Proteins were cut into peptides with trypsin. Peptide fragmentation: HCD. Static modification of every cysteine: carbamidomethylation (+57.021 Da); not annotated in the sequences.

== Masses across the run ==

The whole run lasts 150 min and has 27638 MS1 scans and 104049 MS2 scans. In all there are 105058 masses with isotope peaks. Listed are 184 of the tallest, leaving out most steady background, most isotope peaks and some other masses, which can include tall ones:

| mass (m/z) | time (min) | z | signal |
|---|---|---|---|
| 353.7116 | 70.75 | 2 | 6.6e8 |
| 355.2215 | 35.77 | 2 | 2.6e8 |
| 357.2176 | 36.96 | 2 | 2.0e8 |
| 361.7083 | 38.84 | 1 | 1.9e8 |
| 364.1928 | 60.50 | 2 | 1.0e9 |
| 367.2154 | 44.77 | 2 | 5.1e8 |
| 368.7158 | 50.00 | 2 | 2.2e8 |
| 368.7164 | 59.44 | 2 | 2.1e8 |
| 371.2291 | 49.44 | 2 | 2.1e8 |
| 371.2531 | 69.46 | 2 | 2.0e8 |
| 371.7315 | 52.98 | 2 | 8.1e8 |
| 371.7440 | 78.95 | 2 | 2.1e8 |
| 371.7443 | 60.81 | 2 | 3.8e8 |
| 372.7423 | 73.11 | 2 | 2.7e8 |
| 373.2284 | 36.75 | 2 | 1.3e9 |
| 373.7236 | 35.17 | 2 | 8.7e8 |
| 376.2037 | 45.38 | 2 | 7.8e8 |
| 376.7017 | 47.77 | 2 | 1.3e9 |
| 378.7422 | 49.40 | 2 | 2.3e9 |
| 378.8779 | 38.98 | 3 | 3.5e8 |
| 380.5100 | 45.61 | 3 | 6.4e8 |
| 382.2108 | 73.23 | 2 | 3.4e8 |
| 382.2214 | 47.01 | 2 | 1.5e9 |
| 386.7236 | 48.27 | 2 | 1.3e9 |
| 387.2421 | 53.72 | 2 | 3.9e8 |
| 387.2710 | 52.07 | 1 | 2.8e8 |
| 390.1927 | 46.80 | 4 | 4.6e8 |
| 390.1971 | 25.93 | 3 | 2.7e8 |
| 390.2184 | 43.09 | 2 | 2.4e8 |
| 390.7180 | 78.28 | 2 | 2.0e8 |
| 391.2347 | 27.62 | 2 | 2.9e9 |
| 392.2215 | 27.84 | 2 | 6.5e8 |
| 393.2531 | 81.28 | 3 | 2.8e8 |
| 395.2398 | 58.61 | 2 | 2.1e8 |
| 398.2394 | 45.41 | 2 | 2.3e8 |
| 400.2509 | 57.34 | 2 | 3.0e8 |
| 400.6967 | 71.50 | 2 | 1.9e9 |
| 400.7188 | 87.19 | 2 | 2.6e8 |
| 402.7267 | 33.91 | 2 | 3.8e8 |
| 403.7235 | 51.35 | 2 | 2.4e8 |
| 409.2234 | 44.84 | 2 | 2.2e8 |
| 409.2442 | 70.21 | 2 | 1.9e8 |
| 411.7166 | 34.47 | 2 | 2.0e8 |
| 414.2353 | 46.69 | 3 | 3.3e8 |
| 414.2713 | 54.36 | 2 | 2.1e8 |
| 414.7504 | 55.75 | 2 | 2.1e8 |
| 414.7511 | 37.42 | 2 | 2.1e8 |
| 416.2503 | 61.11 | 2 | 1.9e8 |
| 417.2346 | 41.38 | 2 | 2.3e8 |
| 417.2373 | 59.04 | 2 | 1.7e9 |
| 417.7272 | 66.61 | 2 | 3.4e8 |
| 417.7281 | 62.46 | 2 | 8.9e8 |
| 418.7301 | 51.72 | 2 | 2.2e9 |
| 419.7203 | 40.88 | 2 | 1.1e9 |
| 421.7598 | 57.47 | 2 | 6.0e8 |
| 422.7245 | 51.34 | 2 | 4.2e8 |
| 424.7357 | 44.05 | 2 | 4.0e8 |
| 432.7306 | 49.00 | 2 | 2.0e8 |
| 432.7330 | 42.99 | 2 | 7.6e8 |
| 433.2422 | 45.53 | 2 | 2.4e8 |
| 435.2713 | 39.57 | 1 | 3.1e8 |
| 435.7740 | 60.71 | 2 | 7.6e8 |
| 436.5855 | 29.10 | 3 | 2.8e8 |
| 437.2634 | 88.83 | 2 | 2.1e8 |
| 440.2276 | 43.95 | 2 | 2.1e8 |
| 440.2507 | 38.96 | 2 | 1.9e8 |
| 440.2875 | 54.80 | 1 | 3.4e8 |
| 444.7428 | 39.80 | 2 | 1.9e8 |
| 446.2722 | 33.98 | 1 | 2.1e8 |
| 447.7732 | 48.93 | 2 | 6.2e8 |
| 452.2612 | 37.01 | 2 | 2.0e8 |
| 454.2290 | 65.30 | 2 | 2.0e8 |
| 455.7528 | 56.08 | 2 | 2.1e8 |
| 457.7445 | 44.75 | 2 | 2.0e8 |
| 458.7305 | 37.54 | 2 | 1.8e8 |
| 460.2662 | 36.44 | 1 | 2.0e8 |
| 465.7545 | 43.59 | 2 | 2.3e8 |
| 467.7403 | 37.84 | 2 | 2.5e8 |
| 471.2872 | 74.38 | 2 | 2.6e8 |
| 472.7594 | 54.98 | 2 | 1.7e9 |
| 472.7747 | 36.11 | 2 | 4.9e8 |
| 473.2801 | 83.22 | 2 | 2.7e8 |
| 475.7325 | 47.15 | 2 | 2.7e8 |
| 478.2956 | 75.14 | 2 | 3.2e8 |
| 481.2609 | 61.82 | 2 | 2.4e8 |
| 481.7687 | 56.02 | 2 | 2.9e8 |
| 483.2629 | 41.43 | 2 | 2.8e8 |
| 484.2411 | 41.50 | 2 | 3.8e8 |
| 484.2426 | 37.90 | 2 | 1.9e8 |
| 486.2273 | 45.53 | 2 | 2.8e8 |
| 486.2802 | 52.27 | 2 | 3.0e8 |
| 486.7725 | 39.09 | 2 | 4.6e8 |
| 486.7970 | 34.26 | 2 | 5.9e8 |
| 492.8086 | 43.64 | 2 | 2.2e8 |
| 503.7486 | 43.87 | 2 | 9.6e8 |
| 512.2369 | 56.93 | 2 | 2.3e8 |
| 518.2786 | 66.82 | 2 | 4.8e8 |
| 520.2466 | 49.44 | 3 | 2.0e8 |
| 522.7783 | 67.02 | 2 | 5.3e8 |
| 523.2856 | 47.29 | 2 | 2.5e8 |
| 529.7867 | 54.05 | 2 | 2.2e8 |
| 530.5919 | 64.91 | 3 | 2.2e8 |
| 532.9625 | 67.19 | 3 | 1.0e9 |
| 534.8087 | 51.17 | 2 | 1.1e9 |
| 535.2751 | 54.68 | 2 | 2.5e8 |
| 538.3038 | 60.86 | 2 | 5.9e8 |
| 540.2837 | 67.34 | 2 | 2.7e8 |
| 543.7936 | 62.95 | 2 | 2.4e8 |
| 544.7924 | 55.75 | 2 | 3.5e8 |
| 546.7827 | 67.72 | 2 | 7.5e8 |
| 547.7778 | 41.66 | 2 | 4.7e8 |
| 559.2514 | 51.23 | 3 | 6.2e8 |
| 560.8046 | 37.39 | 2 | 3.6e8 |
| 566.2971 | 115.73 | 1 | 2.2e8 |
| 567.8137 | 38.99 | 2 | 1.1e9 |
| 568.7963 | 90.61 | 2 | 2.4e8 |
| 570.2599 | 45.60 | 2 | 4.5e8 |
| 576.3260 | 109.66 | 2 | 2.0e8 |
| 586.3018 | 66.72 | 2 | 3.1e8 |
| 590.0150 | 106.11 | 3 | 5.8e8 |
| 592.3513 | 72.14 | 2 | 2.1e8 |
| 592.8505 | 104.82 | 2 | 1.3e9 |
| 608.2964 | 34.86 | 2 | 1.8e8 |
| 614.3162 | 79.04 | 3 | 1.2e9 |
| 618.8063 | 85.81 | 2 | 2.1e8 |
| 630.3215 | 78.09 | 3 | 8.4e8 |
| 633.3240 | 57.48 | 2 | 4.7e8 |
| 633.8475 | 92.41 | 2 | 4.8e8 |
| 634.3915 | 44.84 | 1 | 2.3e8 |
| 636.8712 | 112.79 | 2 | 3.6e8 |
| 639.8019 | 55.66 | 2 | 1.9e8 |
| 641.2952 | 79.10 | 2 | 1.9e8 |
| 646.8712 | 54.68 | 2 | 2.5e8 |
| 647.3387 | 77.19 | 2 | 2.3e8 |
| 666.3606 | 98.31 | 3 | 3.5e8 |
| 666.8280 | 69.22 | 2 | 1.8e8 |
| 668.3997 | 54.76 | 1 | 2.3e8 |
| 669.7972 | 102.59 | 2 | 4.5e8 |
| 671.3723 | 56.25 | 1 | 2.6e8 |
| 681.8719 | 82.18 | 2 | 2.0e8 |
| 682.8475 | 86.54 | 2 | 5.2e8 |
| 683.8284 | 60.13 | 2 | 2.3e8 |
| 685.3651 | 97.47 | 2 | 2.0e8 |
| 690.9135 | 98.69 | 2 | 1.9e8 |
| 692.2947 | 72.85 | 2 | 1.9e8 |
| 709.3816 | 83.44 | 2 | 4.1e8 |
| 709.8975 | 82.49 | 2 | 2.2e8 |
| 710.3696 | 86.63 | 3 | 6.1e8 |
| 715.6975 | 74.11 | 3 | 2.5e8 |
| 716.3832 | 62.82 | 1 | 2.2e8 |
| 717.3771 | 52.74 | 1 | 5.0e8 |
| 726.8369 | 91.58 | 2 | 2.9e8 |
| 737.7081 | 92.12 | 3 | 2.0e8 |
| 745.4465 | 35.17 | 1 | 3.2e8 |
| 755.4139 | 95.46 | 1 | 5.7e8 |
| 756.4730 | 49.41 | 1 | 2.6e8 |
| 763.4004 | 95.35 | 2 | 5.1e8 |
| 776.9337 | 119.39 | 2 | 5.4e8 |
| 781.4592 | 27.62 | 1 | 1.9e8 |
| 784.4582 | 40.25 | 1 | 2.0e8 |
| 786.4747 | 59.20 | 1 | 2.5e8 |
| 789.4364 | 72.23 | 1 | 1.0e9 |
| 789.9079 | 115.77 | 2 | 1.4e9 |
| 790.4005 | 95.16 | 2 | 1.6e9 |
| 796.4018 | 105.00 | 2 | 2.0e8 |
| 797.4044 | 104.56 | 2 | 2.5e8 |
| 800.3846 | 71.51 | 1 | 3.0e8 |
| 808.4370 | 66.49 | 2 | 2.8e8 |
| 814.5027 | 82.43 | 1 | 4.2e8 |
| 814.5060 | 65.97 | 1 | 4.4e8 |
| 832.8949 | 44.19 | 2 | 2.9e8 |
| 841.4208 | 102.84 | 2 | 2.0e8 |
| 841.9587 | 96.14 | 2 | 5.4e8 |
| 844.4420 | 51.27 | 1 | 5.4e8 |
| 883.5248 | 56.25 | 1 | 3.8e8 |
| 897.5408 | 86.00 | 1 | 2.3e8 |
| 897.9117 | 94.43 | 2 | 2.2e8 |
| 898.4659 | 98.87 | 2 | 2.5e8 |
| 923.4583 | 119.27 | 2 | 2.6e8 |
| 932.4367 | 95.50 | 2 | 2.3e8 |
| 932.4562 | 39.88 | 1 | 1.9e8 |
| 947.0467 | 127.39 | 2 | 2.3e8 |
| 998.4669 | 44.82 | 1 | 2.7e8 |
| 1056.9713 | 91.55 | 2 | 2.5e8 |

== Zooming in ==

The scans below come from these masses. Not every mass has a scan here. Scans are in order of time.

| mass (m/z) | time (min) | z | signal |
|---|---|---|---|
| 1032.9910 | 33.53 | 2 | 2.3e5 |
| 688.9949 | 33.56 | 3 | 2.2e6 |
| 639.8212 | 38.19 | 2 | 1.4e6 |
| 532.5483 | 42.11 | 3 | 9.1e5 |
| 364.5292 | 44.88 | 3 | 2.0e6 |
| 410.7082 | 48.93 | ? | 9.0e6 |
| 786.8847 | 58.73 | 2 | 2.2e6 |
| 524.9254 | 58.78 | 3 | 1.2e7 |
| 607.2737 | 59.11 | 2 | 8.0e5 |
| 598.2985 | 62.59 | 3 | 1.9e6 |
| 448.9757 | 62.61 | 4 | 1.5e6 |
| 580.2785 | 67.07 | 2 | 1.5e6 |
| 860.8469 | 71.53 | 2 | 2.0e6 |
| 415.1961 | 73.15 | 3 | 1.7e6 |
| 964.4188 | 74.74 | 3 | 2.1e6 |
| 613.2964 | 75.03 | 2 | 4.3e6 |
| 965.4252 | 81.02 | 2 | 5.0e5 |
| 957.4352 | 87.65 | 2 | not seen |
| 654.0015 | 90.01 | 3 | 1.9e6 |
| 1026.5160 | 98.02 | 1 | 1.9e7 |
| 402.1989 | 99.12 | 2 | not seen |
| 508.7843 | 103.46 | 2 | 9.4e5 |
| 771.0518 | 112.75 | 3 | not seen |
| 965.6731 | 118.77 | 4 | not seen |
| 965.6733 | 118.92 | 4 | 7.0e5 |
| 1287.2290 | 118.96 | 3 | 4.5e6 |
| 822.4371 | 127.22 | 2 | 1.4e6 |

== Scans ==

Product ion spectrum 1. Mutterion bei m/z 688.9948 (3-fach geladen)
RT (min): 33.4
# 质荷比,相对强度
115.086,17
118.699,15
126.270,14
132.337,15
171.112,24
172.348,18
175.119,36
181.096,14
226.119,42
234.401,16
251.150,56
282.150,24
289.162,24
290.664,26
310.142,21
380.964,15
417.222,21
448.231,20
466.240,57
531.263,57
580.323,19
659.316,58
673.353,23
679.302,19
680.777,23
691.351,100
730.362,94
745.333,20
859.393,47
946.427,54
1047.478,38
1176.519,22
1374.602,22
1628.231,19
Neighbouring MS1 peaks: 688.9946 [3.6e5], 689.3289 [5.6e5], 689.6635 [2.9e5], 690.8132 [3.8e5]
Candidate: LHTNPQPTETSEAQNQNR, probability 99%
Annotation: 175.12 is y1; 226.12 is internal PQ; 251.15 is b2; 282.15 is b5++; 289.16 is y2; 417.22 is y3; 448.23 is b4-H2O; 466.24 is b4; 531.26 is y4; 659.32 is y5; 679.30 is y12-NH3++; 691.35 is b6; 730.36 is y6; 859.39 is y7; 946.43 is y8; 1047.48 is y9; 1176.52 is y10

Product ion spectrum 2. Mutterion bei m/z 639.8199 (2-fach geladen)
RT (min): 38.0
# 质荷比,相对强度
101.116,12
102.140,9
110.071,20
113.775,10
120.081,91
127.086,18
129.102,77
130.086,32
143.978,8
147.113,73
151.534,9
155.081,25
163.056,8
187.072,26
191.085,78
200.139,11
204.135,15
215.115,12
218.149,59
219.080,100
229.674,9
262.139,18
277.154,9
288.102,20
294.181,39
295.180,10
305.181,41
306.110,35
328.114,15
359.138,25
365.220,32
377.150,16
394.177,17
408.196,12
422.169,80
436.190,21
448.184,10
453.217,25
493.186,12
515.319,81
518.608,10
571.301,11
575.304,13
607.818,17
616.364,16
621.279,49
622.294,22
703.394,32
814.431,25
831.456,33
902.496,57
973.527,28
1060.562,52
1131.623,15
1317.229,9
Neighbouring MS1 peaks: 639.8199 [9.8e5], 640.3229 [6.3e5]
Candidate: M[Oxidation]ASAAQSTPITGK, probability 99%
Annotation: 129.10 is y1-H2O; 130.09 is y1-NH3; 147.11 is y1; 155.08 is b2-CH4SO; 191.09 is a2; 204.14 is y2; 219.08 is b2; 288.10 is b3-H2O; 305.18 is y3; 306.11 is b3; 359.14 is b4-H2O; 377.15 is b4; 448.18 is b5; 515.32 is y5; 607.82 is p-CH4SO++; 616.36 is y6; 703.39 is y7; 814.43 is y8-NH3; 831.46 is y8; 902.50 is y9; 973.53 is y10; 1060.56 is y11

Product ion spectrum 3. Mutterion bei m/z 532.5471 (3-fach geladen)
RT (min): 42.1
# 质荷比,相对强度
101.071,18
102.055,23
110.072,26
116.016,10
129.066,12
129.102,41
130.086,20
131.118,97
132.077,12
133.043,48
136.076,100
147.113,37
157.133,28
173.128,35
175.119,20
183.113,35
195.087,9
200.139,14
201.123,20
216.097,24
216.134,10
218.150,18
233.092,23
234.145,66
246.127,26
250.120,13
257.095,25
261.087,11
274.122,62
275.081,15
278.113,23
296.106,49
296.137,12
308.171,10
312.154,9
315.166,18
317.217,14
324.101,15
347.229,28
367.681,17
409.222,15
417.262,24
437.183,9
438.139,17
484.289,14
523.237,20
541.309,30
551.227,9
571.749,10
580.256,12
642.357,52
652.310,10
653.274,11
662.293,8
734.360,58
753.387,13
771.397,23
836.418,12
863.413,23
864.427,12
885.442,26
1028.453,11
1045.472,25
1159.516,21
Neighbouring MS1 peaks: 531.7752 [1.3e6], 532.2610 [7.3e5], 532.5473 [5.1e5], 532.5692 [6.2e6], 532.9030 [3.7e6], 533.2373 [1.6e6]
Candidate: GANYDAEEMTHDDK, probability 30% or something unlisted, probability 70%
Annotation: 101.07 is a2; 102.06 is E immonium; 110.07 is H immonium; 129.07 is b2; 129.10 is y1-H2O; 130.09 is y1-NH3; 136.08 is Y immonium; 147.11 is y1

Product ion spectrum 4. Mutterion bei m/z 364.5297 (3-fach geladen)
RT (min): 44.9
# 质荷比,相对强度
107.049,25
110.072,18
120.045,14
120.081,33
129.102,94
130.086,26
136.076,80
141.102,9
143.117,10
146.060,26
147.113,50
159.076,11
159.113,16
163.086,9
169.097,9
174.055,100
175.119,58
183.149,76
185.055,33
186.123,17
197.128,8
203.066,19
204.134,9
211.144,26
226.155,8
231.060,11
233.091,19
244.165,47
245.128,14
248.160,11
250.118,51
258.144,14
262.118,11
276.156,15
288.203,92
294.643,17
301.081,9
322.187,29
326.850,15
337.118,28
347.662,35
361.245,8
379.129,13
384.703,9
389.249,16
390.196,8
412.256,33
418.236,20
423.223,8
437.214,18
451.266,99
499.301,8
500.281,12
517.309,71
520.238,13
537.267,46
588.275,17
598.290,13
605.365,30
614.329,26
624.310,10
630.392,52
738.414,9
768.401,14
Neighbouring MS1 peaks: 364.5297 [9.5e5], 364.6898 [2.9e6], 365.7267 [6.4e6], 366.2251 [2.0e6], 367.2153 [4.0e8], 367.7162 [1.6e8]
Candidate: DDAGKPFITK, probability 90%
Annotation: 120.08 is F immonium; 129.10 is y1-H2O; 130.09 is y1-NH3; 147.11 is y1; 203.07 is a2; 231.06 is b2; 248.16 is y2; 361.25 is y3; 605.37 is y5

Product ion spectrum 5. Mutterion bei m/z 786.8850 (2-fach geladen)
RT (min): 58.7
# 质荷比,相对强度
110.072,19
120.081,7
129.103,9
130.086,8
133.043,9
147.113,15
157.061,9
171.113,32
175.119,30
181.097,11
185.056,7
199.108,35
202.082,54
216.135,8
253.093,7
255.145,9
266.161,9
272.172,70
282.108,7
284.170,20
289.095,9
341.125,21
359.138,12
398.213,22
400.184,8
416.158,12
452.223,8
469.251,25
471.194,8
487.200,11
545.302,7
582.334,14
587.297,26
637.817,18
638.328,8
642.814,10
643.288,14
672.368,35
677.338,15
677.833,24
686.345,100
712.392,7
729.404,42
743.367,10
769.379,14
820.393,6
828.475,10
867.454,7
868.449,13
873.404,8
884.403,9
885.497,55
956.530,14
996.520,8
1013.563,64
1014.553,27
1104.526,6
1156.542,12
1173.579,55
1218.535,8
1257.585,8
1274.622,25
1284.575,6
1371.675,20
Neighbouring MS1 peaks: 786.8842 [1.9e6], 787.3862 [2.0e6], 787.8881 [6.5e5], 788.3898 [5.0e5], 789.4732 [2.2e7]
Candidate: SNPTCGAGVFLANHK, probability 99%
Annotation: 110.07 is H immonium; 120.08 is F immonium; 129.10 is y1-H2O; 130.09 is y1-NH3; 133.04 is C(cam) immonium; 147.11 is y1; 171.11 is internal PT-CO; 181.10 is internal PT-H2O; 185.06 is b2-NH3; 199.11 is internal PT; 202.08 is b2; 266.16 is y2-H2O; 282.11 is b3-NH3; 284.17 is y2; 289.10 is internal CGA; 341.13 is internal PTC-H2O; 359.14 is internal PTC; 398.21 is y3; 400.18 is b4; 416.16 is internal PTCG; 452.22 is y4-NH3; 469.25 is y4; 487.20 is internal PTCGA; 582.33 is y5; 587.30 is y11++; 637.82 is y12++; 677.34 is y13-H2O++; 677.83 is y13-NH3++; 686.35 is y13++; 729.40 is y6; 743.37 is y14++; 828.48 is y7; 885.50 is y8; 956.53 is y9; 996.52 is y10-NH3; 1013.56 is y10; 1104.53 is b11; 1156.54 is y11-NH3; 1173.58 is y11; 1257.59 is y12-NH3; 1274.62 is y12; 1371.68 is y13

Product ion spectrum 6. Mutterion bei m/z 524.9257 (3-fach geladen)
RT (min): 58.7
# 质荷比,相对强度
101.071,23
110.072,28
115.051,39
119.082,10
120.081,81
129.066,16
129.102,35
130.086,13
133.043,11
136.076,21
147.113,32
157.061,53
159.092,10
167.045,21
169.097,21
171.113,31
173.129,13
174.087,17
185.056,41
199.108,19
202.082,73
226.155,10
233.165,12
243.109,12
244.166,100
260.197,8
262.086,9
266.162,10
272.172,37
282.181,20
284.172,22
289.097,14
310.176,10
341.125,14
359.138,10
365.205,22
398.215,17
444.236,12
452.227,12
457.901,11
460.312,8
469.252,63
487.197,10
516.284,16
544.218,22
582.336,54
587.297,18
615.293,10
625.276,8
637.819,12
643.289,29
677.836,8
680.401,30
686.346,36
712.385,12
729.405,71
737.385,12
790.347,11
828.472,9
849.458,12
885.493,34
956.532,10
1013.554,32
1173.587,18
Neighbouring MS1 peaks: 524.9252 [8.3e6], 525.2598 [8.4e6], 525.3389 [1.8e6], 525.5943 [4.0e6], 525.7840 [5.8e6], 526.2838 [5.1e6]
Same neutral mass as scan 5, at another charge and at about the same time. Shared peaks include scan 5's y7, y8, y9, y10, y11, y11++, y12++ and y13++.
Candidate: SNPTCGAGVFLANHK, probability 99%
Annotation: 101.07 is internal GA-CO; 110.07 is H immonium; 120.08 is F immonium; 129.07 is internal GA; 129.10 is y1-H2O; 130.09 is y1-NH3; 133.04 is C(cam) immonium; 147.11 is y1; 171.11 is internal PT-CO; 174.09 is a2; 185.06 is b2-NH3; 199.11 is internal PT; 202.08 is b2; 262.09 is internal TC; 266.16 is y2-H2O; 284.17 is y2; 289.10 is internal CGA; 359.14 is internal PTC; 365.21 is y6++; 398.22 is y3; 452.23 is y4-NH3; 457.90 is y13+++; 469.25 is y4; 487.20 is internal PTCGA; 544.22 is internal PTCGAG; 582.34 is y5; 587.30 is y11++; 637.82 is y12++; 677.84 is y13-NH3++; 686.35 is y13++; 712.39 is y6-NH3; 729.41 is y6; 828.47 is y7; 885.49 is y8; 956.53 is y9; 1013.55 is y10; 1173.59 is y11

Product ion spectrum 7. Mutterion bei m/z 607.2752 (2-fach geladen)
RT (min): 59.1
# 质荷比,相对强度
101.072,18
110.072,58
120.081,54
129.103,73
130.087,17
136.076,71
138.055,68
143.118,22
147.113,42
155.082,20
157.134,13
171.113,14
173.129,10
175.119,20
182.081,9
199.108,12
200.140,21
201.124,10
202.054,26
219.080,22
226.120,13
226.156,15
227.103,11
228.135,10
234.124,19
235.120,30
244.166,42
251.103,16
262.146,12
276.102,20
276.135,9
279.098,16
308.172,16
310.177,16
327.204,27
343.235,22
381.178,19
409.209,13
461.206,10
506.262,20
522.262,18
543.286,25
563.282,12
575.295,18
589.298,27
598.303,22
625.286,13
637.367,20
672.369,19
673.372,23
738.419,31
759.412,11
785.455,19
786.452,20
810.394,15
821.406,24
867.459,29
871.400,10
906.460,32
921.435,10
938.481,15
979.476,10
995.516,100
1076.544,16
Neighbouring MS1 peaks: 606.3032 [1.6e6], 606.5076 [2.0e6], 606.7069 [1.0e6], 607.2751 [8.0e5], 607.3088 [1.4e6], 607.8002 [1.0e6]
Candidate: YDNPVAEDYK, probability 90%
Annotation: 129.10 is y1-H2O; 130.09 is y1-NH3; 136.08 is Y immonium; 147.11 is y1; 251.10 is a2; 279.10 is b2; 310.18 is y2; 625.29 is y5; 821.41 is y7

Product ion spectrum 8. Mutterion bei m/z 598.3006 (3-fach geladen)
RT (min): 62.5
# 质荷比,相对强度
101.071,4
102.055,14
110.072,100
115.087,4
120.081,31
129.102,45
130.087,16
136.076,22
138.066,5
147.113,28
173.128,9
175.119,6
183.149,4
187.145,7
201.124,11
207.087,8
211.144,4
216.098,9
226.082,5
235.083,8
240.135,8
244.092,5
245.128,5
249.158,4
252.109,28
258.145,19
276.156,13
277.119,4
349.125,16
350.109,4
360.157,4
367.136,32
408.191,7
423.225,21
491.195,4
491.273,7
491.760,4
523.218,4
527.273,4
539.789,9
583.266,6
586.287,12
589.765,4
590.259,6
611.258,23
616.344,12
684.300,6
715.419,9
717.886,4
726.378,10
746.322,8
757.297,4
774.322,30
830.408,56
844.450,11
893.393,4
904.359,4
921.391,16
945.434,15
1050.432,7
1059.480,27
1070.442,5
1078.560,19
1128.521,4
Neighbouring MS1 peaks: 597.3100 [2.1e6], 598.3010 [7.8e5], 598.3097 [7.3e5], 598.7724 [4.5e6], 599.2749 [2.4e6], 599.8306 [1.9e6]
Candidate: NEDDKLPHEVAEQLR, probability 99%
Annotation: 101.07 is Q immonium; 102.06 is E immonium; 110.07 is H immonium; 175.12 is y1; 216.10 is a2; 226.08 is b2-H2O; 244.09 is b2; 539.79 is y9++; 616.34 is y5; 715.42 is y6; 717.89 is y12++; 844.45 is y7; 1078.56 is y9
Probably mixed in: HNDPFYFEK [z=2] - 147.11 is y1; 252.11 is b2; 276.16 is y2; 367.14 is b3; 423.23 is y3; 586.29 is y4; 611.26 is b5; 774.32 is b6; 830.41 is y6; 921.39 is b7; 945.43 is y7; 1050.43 is b8; 1059.48 is y8

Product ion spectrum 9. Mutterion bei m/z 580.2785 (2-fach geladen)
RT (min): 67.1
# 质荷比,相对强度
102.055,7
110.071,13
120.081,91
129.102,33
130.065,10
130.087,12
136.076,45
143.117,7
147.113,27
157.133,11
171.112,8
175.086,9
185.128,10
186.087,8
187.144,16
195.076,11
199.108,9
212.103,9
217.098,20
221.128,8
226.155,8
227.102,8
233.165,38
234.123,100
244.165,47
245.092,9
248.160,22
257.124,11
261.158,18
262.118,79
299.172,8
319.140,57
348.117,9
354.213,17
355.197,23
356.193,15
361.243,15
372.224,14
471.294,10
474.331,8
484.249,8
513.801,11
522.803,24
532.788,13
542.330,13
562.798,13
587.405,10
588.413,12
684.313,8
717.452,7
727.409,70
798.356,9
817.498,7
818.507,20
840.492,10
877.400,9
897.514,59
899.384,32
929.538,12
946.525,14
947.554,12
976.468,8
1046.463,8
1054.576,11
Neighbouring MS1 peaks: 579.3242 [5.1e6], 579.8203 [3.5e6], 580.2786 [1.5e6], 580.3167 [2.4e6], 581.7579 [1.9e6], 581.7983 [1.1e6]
Candidate: LFTNMEYNK, probability 99%
Annotation: 102.06 is E immonium; 120.08 is F immonium; 129.10 is y1-H2O; 130.09 is y1-NH3; 136.08 is Y immonium; 147.11 is y1; 233.17 is a2; 261.16 is b2; 684.31 is y5; 798.36 is y6; 899.38 is b7; 1046.46 is y8

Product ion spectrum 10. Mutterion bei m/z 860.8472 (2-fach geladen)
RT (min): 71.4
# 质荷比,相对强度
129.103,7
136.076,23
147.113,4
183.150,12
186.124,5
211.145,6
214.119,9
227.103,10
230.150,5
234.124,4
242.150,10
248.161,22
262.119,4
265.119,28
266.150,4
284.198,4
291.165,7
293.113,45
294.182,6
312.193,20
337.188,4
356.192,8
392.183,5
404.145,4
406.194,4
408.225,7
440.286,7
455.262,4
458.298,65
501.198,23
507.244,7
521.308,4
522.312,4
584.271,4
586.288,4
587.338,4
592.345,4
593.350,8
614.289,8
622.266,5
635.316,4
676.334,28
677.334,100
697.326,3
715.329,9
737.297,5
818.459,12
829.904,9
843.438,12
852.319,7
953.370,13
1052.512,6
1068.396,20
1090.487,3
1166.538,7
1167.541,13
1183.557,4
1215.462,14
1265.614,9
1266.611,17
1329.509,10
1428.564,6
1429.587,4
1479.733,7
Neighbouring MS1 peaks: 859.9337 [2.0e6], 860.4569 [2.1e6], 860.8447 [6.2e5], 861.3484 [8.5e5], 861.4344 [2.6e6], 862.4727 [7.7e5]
Candidate: YEVNFDTDDDTDSGK, probability 99%
Annotation: 129.10 is y1-H2O; 136.08 is Y immonium; 147.11 is y1; 186.12 is y2-H2O; 265.12 is a2; 291.17 is y3; 293.11 is b2; 392.18 is b3; 406.19 is y4; 507.24 is y5; 622.27 is y6; 737.30 is y7; 852.32 is y8; 953.37 is y9; 1068.40 is y10; 1215.46 is y11; 1329.51 is y12; 1428.56 is y13

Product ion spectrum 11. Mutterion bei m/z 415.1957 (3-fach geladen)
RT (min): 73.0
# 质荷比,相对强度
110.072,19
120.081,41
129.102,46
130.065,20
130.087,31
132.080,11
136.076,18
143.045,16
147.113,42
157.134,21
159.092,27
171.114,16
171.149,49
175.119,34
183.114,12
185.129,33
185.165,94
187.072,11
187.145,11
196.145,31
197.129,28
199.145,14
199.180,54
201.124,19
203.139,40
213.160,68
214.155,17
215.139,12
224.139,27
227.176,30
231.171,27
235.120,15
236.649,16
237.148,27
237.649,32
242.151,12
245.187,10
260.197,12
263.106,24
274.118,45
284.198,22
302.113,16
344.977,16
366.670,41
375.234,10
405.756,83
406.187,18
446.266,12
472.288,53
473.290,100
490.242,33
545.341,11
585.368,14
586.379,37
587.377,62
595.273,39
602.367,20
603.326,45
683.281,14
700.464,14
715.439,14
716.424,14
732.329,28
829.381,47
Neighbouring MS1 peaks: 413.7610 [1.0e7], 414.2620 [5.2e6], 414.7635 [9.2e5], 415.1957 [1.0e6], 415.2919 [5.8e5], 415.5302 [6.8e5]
Candidate: IDWPHGEFDK, probability 90%
Annotation: 110.07 is H immonium; 120.08 is F immonium; 129.10 is y1-H2O; 130.09 is y1-NH3; 147.11 is y1; 159.09 is W immonium; 201.12 is a2; 366.67 is y6++; 406.19 is y7-H2O++; 595.27 is y5; 732.33 is y6; 829.38 is y7

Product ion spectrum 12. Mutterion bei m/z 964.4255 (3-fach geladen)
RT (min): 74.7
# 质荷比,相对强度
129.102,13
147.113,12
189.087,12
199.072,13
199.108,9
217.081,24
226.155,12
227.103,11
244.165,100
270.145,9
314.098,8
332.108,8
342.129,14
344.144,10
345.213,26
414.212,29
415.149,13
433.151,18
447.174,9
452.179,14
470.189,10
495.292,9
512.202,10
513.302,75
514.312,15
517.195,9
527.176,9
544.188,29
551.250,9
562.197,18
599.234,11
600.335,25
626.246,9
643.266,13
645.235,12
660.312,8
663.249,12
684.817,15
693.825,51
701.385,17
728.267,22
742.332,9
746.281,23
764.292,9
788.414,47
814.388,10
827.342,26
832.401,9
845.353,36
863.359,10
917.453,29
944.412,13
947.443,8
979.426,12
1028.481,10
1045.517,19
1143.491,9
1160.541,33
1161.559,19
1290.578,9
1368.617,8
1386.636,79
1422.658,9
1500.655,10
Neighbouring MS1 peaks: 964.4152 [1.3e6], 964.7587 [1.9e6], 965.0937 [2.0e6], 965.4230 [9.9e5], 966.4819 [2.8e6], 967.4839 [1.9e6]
Candidate: DTDTETTVVEDANNPEDQESTSPATPK, probability 99%
Annotation: 129.10 is y1-H2O; 147.11 is y1; 189.09 is a2; 199.07 is b2-H2O; 199.11 is internal TP; 217.08 is b2; 226.16 is y2-H2O; 227.10 is internal PE; 244.17 is y2; 270.15 is internal PAT; 314.10 is b3-H2O; 332.11 is b3; 342.13 is internal PED; 344.14 is internal VED; 345.21 is y3; 415.15 is b4-H2O; 433.15 is b4; 447.17 is internal TDTE; 470.19 is internal PEDQ; 495.29 is y5-H2O; 513.30 is y5; 544.19 is b5-H2O; 562.20 is b5; 599.23 is internal PEDQE; 600.34 is y6; 645.24 is b6-H2O; 663.25 is b6; 684.82 is y13-H2O++; 693.83 is y13++; 701.39 is y7; 742.33 is y14-NH3++; 746.28 is b7-H2O; 764.29 is b7; 788.41 is y8; 845.35 is b8-H2O; 863.36 is b8; 917.45 is y9; 944.41 is b9-H2O; 1028.48 is y10-NH3; 1045.52 is y10; 1160.54 is y11; 1368.62 is y13-H2O; 1386.64 is y13

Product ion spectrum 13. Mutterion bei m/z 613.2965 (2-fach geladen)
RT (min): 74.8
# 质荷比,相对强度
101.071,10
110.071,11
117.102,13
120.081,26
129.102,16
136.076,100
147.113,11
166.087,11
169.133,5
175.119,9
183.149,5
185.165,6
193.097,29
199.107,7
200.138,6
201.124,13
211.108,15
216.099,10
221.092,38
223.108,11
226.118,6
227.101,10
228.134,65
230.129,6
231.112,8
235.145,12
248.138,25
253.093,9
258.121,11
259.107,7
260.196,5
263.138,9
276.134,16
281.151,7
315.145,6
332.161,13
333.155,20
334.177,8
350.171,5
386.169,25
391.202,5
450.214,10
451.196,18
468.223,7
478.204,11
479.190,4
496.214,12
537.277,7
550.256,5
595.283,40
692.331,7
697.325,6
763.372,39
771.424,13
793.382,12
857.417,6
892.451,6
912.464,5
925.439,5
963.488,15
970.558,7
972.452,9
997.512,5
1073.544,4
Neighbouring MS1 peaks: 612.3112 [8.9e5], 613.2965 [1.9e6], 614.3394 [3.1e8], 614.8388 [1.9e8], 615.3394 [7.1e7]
Candidate: LADDLFSNSSR with an M+1 precursor, probability 65% or something unlisted, probability 35%
Annotation: 120.08 is F immonium; 175.12 is y1; 332.16 is y3-NH3; 550.26 is y5; 697.33 is y6; 793.38 is y7-NH3; 925.44 is y8

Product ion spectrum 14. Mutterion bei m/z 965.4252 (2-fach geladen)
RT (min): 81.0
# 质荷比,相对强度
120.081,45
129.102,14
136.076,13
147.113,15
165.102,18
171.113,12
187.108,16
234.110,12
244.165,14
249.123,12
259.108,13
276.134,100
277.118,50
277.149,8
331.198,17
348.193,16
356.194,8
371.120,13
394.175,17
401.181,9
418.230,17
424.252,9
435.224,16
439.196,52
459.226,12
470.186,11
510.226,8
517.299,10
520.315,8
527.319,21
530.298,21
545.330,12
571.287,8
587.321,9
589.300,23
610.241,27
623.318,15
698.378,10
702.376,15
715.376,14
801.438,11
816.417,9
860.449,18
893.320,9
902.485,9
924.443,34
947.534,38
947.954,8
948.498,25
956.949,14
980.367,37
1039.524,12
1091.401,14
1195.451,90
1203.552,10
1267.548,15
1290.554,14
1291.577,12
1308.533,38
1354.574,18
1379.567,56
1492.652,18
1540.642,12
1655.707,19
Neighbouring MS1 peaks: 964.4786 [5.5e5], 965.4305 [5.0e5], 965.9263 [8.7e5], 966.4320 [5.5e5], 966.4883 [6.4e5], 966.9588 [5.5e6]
Candidate: FEIGESGGNDPYM[Oxidation]VSSPK, probability 99%
Annotation: 120.08 is F immonium; 129.10 is y1-H2O; 136.08 is Y immonium; 147.11 is y1; 244.17 is y2; 249.12 is a2; 259.11 is b2-H2O; 277.12 is b2; 331.20 is y3; 418.23 is y4; 517.30 is y5; 860.45 is y8-CH4SO; 924.44 is y8; 1267.55 is y12; 1354.57 is y13; 1540.64 is y15

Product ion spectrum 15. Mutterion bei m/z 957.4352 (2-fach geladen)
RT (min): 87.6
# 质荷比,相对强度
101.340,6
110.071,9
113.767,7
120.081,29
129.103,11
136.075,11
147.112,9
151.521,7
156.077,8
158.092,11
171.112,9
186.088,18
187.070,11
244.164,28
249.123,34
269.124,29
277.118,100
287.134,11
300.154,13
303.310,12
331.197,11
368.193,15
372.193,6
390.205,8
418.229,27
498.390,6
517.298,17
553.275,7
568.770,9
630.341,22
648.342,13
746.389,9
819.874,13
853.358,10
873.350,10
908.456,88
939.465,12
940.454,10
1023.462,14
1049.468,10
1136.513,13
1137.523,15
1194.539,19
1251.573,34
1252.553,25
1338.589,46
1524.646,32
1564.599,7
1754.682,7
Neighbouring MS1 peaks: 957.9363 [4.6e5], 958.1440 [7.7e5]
Relative to scan 14, this peptide measures about 15.98 Da lighter. Shared peaks include scan 14's b2, y1, y2, y3, y4 and y5. Moved by the same mass: that scan's y8 to 908.46, y12 to 1251.57, y13 to 1338.59, y15 to 1524.65.
Candidate: FEIGESGGNDPYMVSSPK, probability 99%
Annotation: 120.08 is F immonium; 129.10 is y1-H2O; 136.08 is Y immonium; 147.11 is y1; 171.11 is internal IG; 187.07 is internal GE; 244.16 is y2; 249.12 is a2; 277.12 is b2; 300.15 is internal EIG; 331.20 is y3; 372.19 is b3-H2O; 390.21 is b3; 418.23 is y4; 517.30 is y5; 648.34 is y6; 908.46 is y8; 1023.46 is y9; 1137.52 is y10; 1194.54 is y11; 1251.57 is y12; 1338.59 is y13; 1524.65 is y15

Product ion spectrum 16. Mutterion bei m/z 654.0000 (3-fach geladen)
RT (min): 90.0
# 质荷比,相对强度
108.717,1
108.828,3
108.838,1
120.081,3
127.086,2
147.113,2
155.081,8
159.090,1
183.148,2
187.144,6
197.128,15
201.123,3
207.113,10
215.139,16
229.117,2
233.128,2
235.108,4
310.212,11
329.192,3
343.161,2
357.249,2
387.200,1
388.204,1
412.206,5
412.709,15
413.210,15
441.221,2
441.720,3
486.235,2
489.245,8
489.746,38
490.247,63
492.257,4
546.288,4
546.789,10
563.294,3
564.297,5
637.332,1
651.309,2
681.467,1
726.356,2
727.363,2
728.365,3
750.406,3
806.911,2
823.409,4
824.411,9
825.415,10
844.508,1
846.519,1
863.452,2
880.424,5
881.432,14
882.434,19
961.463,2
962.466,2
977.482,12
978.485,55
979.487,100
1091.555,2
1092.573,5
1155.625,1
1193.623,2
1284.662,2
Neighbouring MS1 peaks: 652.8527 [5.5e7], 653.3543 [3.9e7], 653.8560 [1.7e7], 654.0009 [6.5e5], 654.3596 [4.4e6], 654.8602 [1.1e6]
Candidate: SFLNDVEEEESPVKPLK, probability 60% or something unlisted, probability 40%
Annotation: 120.08 is F immonium; 147.11 is y1; 207.11 is a2; 235.11 is b2; 357.25 is y3; 681.47 is y6; 806.91 is y14++; 863.45 is y15++; 1155.63 is y10; 1284.66 is y11

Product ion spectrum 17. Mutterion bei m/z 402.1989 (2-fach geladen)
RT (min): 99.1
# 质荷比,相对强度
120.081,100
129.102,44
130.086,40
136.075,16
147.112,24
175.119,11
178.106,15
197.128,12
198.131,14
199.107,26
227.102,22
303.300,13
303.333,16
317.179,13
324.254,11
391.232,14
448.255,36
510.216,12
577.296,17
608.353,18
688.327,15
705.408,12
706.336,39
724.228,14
Candidate: PEEGPFK, probability 99%
Annotation: 120.08 is F immonium; 129.10 is y1-H2O; 130.09 is y1-NH3; 147.11 is y1; 199.11 is a2; 227.10 is b2; 391.23 is y3; 448.26 is y4; 510.22 is b5; 577.30 is y5; 688.33 is y6-H2O; 706.34 is y6

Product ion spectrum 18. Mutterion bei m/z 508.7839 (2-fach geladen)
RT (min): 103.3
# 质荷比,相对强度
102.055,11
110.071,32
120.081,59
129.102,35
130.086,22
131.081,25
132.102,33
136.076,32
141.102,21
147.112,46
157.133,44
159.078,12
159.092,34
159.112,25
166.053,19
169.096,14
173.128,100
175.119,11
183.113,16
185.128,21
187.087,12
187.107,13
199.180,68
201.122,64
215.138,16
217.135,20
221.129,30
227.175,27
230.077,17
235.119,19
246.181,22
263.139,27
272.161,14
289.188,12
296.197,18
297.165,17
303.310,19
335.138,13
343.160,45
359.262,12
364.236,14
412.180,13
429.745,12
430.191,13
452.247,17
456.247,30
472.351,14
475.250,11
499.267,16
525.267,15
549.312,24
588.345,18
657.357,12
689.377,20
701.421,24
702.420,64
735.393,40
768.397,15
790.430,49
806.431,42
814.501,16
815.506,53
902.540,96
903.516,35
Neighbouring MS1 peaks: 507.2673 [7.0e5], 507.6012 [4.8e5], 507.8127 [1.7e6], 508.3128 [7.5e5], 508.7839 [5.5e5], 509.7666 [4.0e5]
Candidate: unknown

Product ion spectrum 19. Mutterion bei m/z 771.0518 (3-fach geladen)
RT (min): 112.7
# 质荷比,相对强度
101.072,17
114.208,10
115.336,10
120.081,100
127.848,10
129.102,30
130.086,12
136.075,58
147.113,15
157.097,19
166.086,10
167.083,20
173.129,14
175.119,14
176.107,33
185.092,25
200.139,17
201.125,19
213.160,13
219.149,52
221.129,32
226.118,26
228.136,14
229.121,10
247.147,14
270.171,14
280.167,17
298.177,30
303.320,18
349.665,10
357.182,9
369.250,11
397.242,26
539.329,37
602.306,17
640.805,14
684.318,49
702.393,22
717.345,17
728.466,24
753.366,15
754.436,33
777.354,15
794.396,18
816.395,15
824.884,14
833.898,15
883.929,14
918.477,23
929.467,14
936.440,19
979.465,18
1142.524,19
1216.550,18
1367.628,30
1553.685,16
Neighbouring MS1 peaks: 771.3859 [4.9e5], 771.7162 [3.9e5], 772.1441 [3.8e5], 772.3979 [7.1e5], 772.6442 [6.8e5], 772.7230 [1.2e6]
Candidate: FTPSIVIDAPQYYVDHFNGK, probability 90%
Annotation: 101.07 is Q immonium; 120.08 is F immonium; 129.10 is y1-H2O; 130.09 is y1-NH3; 136.08 is Y immonium; 147.11 is y1; 221.13 is a2; 280.17 is internal PSI-H2O; 298.18 is internal PSI; 397.24 is internal PSIV; 602.31 is y5; 684.32 is y11++; 777.35 is y13++; 816.40 is y7; 824.88 is y14-H2O++; 833.90 is y14++; 979.47 is y8; 1142.52 is y9; 1367.63 is y11; 1553.69 is y13

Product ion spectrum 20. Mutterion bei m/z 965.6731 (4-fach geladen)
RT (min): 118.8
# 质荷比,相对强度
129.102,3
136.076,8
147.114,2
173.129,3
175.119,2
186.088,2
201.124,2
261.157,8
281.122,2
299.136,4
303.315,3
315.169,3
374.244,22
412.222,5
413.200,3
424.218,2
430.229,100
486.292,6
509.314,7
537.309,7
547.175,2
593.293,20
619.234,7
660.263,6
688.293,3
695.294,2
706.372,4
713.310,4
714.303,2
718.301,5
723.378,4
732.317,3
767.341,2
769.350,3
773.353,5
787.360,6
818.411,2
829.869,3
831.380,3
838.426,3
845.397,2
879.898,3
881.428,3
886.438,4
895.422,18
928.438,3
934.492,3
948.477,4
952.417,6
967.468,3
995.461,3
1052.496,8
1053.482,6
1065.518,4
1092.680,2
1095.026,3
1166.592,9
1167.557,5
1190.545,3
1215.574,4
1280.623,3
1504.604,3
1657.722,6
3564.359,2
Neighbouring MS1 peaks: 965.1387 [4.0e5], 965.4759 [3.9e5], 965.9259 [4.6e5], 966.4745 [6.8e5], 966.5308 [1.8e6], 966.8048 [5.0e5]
Candidate: IDDCGVLPDDYQVPENAEATPTDEYGDNYEDVLK, probability 60% or something unlisted, probability 40%
Annotation: 129.10 is y1-H2O; 136.08 is Y immonium; 147.11 is y1; 201.12 is a2; 660.26 is b6; 773.35 is b7; 879.90 is y15++; 995.46 is y8; 1052.50 is y9; 1215.57 is y10; 1657.72 is y14

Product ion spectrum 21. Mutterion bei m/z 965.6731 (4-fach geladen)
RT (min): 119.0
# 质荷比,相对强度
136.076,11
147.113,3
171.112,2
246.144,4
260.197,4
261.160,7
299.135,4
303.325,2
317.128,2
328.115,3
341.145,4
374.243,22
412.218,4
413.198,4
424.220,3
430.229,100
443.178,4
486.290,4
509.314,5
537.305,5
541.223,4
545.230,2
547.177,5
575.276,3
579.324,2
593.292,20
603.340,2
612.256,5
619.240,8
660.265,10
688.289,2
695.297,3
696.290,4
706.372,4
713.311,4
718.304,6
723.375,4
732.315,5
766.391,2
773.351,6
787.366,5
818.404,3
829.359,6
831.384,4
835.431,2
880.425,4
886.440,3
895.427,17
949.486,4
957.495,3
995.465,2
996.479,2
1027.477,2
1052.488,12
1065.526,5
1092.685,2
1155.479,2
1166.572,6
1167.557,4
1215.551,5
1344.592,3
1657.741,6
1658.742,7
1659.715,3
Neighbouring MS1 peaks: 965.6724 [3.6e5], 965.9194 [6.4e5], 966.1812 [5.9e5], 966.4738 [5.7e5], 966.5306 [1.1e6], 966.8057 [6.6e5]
Candidate: IDDCGVLPDDYQVPENAEATPTDEYGDNYEDVLK, probability 90%
Annotation: 136.08 is Y immonium; 147.11 is y1; 260.20 is y2; 603.34 is y5; 660.27 is b6; 766.39 is y6; 773.35 is b7; 829.36 is y14++; 995.47 is y8; 1052.49 is y9; 1215.55 is y10; 1344.59 is y11

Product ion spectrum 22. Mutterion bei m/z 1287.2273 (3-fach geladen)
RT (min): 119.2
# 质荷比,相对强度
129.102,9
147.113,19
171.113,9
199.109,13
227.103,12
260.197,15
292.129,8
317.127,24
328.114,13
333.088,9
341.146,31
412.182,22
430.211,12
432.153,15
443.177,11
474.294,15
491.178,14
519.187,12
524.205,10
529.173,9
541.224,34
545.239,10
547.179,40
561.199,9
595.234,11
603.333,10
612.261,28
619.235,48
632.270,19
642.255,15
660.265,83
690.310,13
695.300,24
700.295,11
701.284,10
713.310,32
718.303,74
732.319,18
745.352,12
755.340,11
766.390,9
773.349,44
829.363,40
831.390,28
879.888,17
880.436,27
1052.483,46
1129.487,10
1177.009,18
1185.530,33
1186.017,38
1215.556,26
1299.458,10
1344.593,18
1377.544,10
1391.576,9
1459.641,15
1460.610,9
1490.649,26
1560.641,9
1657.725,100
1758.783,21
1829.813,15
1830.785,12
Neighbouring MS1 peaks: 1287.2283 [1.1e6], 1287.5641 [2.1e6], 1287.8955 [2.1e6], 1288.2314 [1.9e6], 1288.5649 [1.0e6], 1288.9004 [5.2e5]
Same neutral mass as scan 21, in a different charge state and at about the same time. The peaks in common include scan 21's y1, y2, y5, y6, y9, y10, y11 and y14++.
Candidate: IDDCGVLPDDYQVPENAEATPTDEYGDNYEDVLK, probability 99%
Annotation: 129.10 is y1-H2O; 147.11 is y1; 171.11 is internal TP-CO; 199.11 is internal TP; 227.10 is internal PE; 260.20 is y2; 292.13 is internal YQ; 317.13 is internal CGV; 328.11 is internal PDD; 333.09 is internal DCG; 341.15 is internal PEN; 412.18 is internal PENA; 430.21 is internal CGVL; 432.15 is internal DCGV; 443.18 is internal PTDE; 474.29 is y4; 491.18 is internal PDDY; 541.22 is internal PENAE; 561.20 is b5; 603.33 is y5; 612.26 is internal PENAEA; 619.24 is internal PDDYQ; 632.27 is a6; 642.26 is b6-H2O; 660.27 is b6; 718.30 is internal PDDYQV; 745.35 is a7; 755.34 is b7-H2O; 766.39 is y6; 773.35 is b7; 829.36 is y14++; 879.89 is y15++; 880.44 is y7; 1052.48 is y9; 1177.01 is y21-NH3++; 1185.53 is y21++; 1215.56 is y10; 1344.59 is y11; 1391.58 is b12; 1459.64 is y12; 1490.65 is b13; 1657.73 is y14; 1758.78 is y15; 1829.81 is y16; 1830.79 is b16

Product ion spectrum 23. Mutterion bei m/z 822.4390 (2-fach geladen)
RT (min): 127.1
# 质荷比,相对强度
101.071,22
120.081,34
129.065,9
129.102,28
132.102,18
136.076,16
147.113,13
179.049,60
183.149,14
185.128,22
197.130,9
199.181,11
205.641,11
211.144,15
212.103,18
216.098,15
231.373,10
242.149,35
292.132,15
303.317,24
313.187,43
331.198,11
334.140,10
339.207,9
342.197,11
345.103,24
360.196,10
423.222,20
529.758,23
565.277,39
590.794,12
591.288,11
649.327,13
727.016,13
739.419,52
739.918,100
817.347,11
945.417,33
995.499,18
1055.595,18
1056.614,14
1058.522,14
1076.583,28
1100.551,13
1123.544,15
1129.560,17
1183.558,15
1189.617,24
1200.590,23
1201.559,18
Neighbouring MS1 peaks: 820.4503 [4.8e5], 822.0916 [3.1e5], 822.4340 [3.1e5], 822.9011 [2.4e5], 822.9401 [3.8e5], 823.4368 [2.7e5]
Candidate: AGSGTSQLDQLAALQAL, probability 99%
Annotation: 101.07 is a2; 129.07 is b2; 132.10 is y1; 185.13 is y2-H2O; 216.10 is b3; 313.19 is y3-H2O; 331.20 is y3; 945.42 is b10; 1055.60 is y10; 1058.52 is b11; 1129.56 is b12; 1183.56 is b13-NH3; 1200.59 is b13

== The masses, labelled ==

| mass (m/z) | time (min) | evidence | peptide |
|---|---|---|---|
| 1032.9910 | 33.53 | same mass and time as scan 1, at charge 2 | LHTNPQPTETSEAQNQNR |
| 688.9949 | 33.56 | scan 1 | LHTNPQPTETSEAQNQNR |
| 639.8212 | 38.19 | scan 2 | M[Oxidation]ASAAQSTPITGK |
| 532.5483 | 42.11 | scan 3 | GANYDAEEMTHDDK (only a guess) |
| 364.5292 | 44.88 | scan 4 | DDAGKPFITK |
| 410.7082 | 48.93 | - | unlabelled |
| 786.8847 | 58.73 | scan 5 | SNPTCGAGVFLANHK |
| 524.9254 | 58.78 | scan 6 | SNPTCGAGVFLANHK |
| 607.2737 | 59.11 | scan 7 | YDNPVAEDYK |
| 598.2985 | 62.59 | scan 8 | NEDDKLPHEVAEQLR |
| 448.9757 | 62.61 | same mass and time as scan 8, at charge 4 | NEDDKLPHEVAEQLR |
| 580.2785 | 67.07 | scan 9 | LFTNMEYNK |
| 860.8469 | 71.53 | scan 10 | YEVNFDTDDDTDSGK |
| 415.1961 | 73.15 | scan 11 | IDWPHGEFDK |
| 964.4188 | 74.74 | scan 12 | DTDTETTVVEDANNPEDQESTSPATPK |
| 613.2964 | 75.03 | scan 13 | LADDLFSNSSR with an M+1 precursor (uncertain) |
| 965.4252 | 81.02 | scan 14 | FEIGESGGNDPYM[Oxidation]VSSPK |
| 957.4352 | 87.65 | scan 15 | FEIGESGGNDPYMVSSPK |
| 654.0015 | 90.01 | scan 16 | SFLNDVEEEESPVKPLK (uncertain) |
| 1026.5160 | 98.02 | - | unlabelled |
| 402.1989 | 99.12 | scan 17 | PEEGPFK |
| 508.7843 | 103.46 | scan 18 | unlabelled |
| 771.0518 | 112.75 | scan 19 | FTPSIVIDAPQYYVDHFNGK |
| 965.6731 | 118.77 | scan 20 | IDDCGVLPDDYQVPENAEATPTDEYGDNYEDVLK (uncertain) |
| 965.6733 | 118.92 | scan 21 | IDDCGVLPDDYQVPENAEATPTDEYGDNYEDVLK |
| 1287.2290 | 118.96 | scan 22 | IDDCGVLPDDYQVPENAEATPTDEYGDNYEDVLK |
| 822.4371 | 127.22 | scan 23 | AGSGTSQLDQLAALQAL |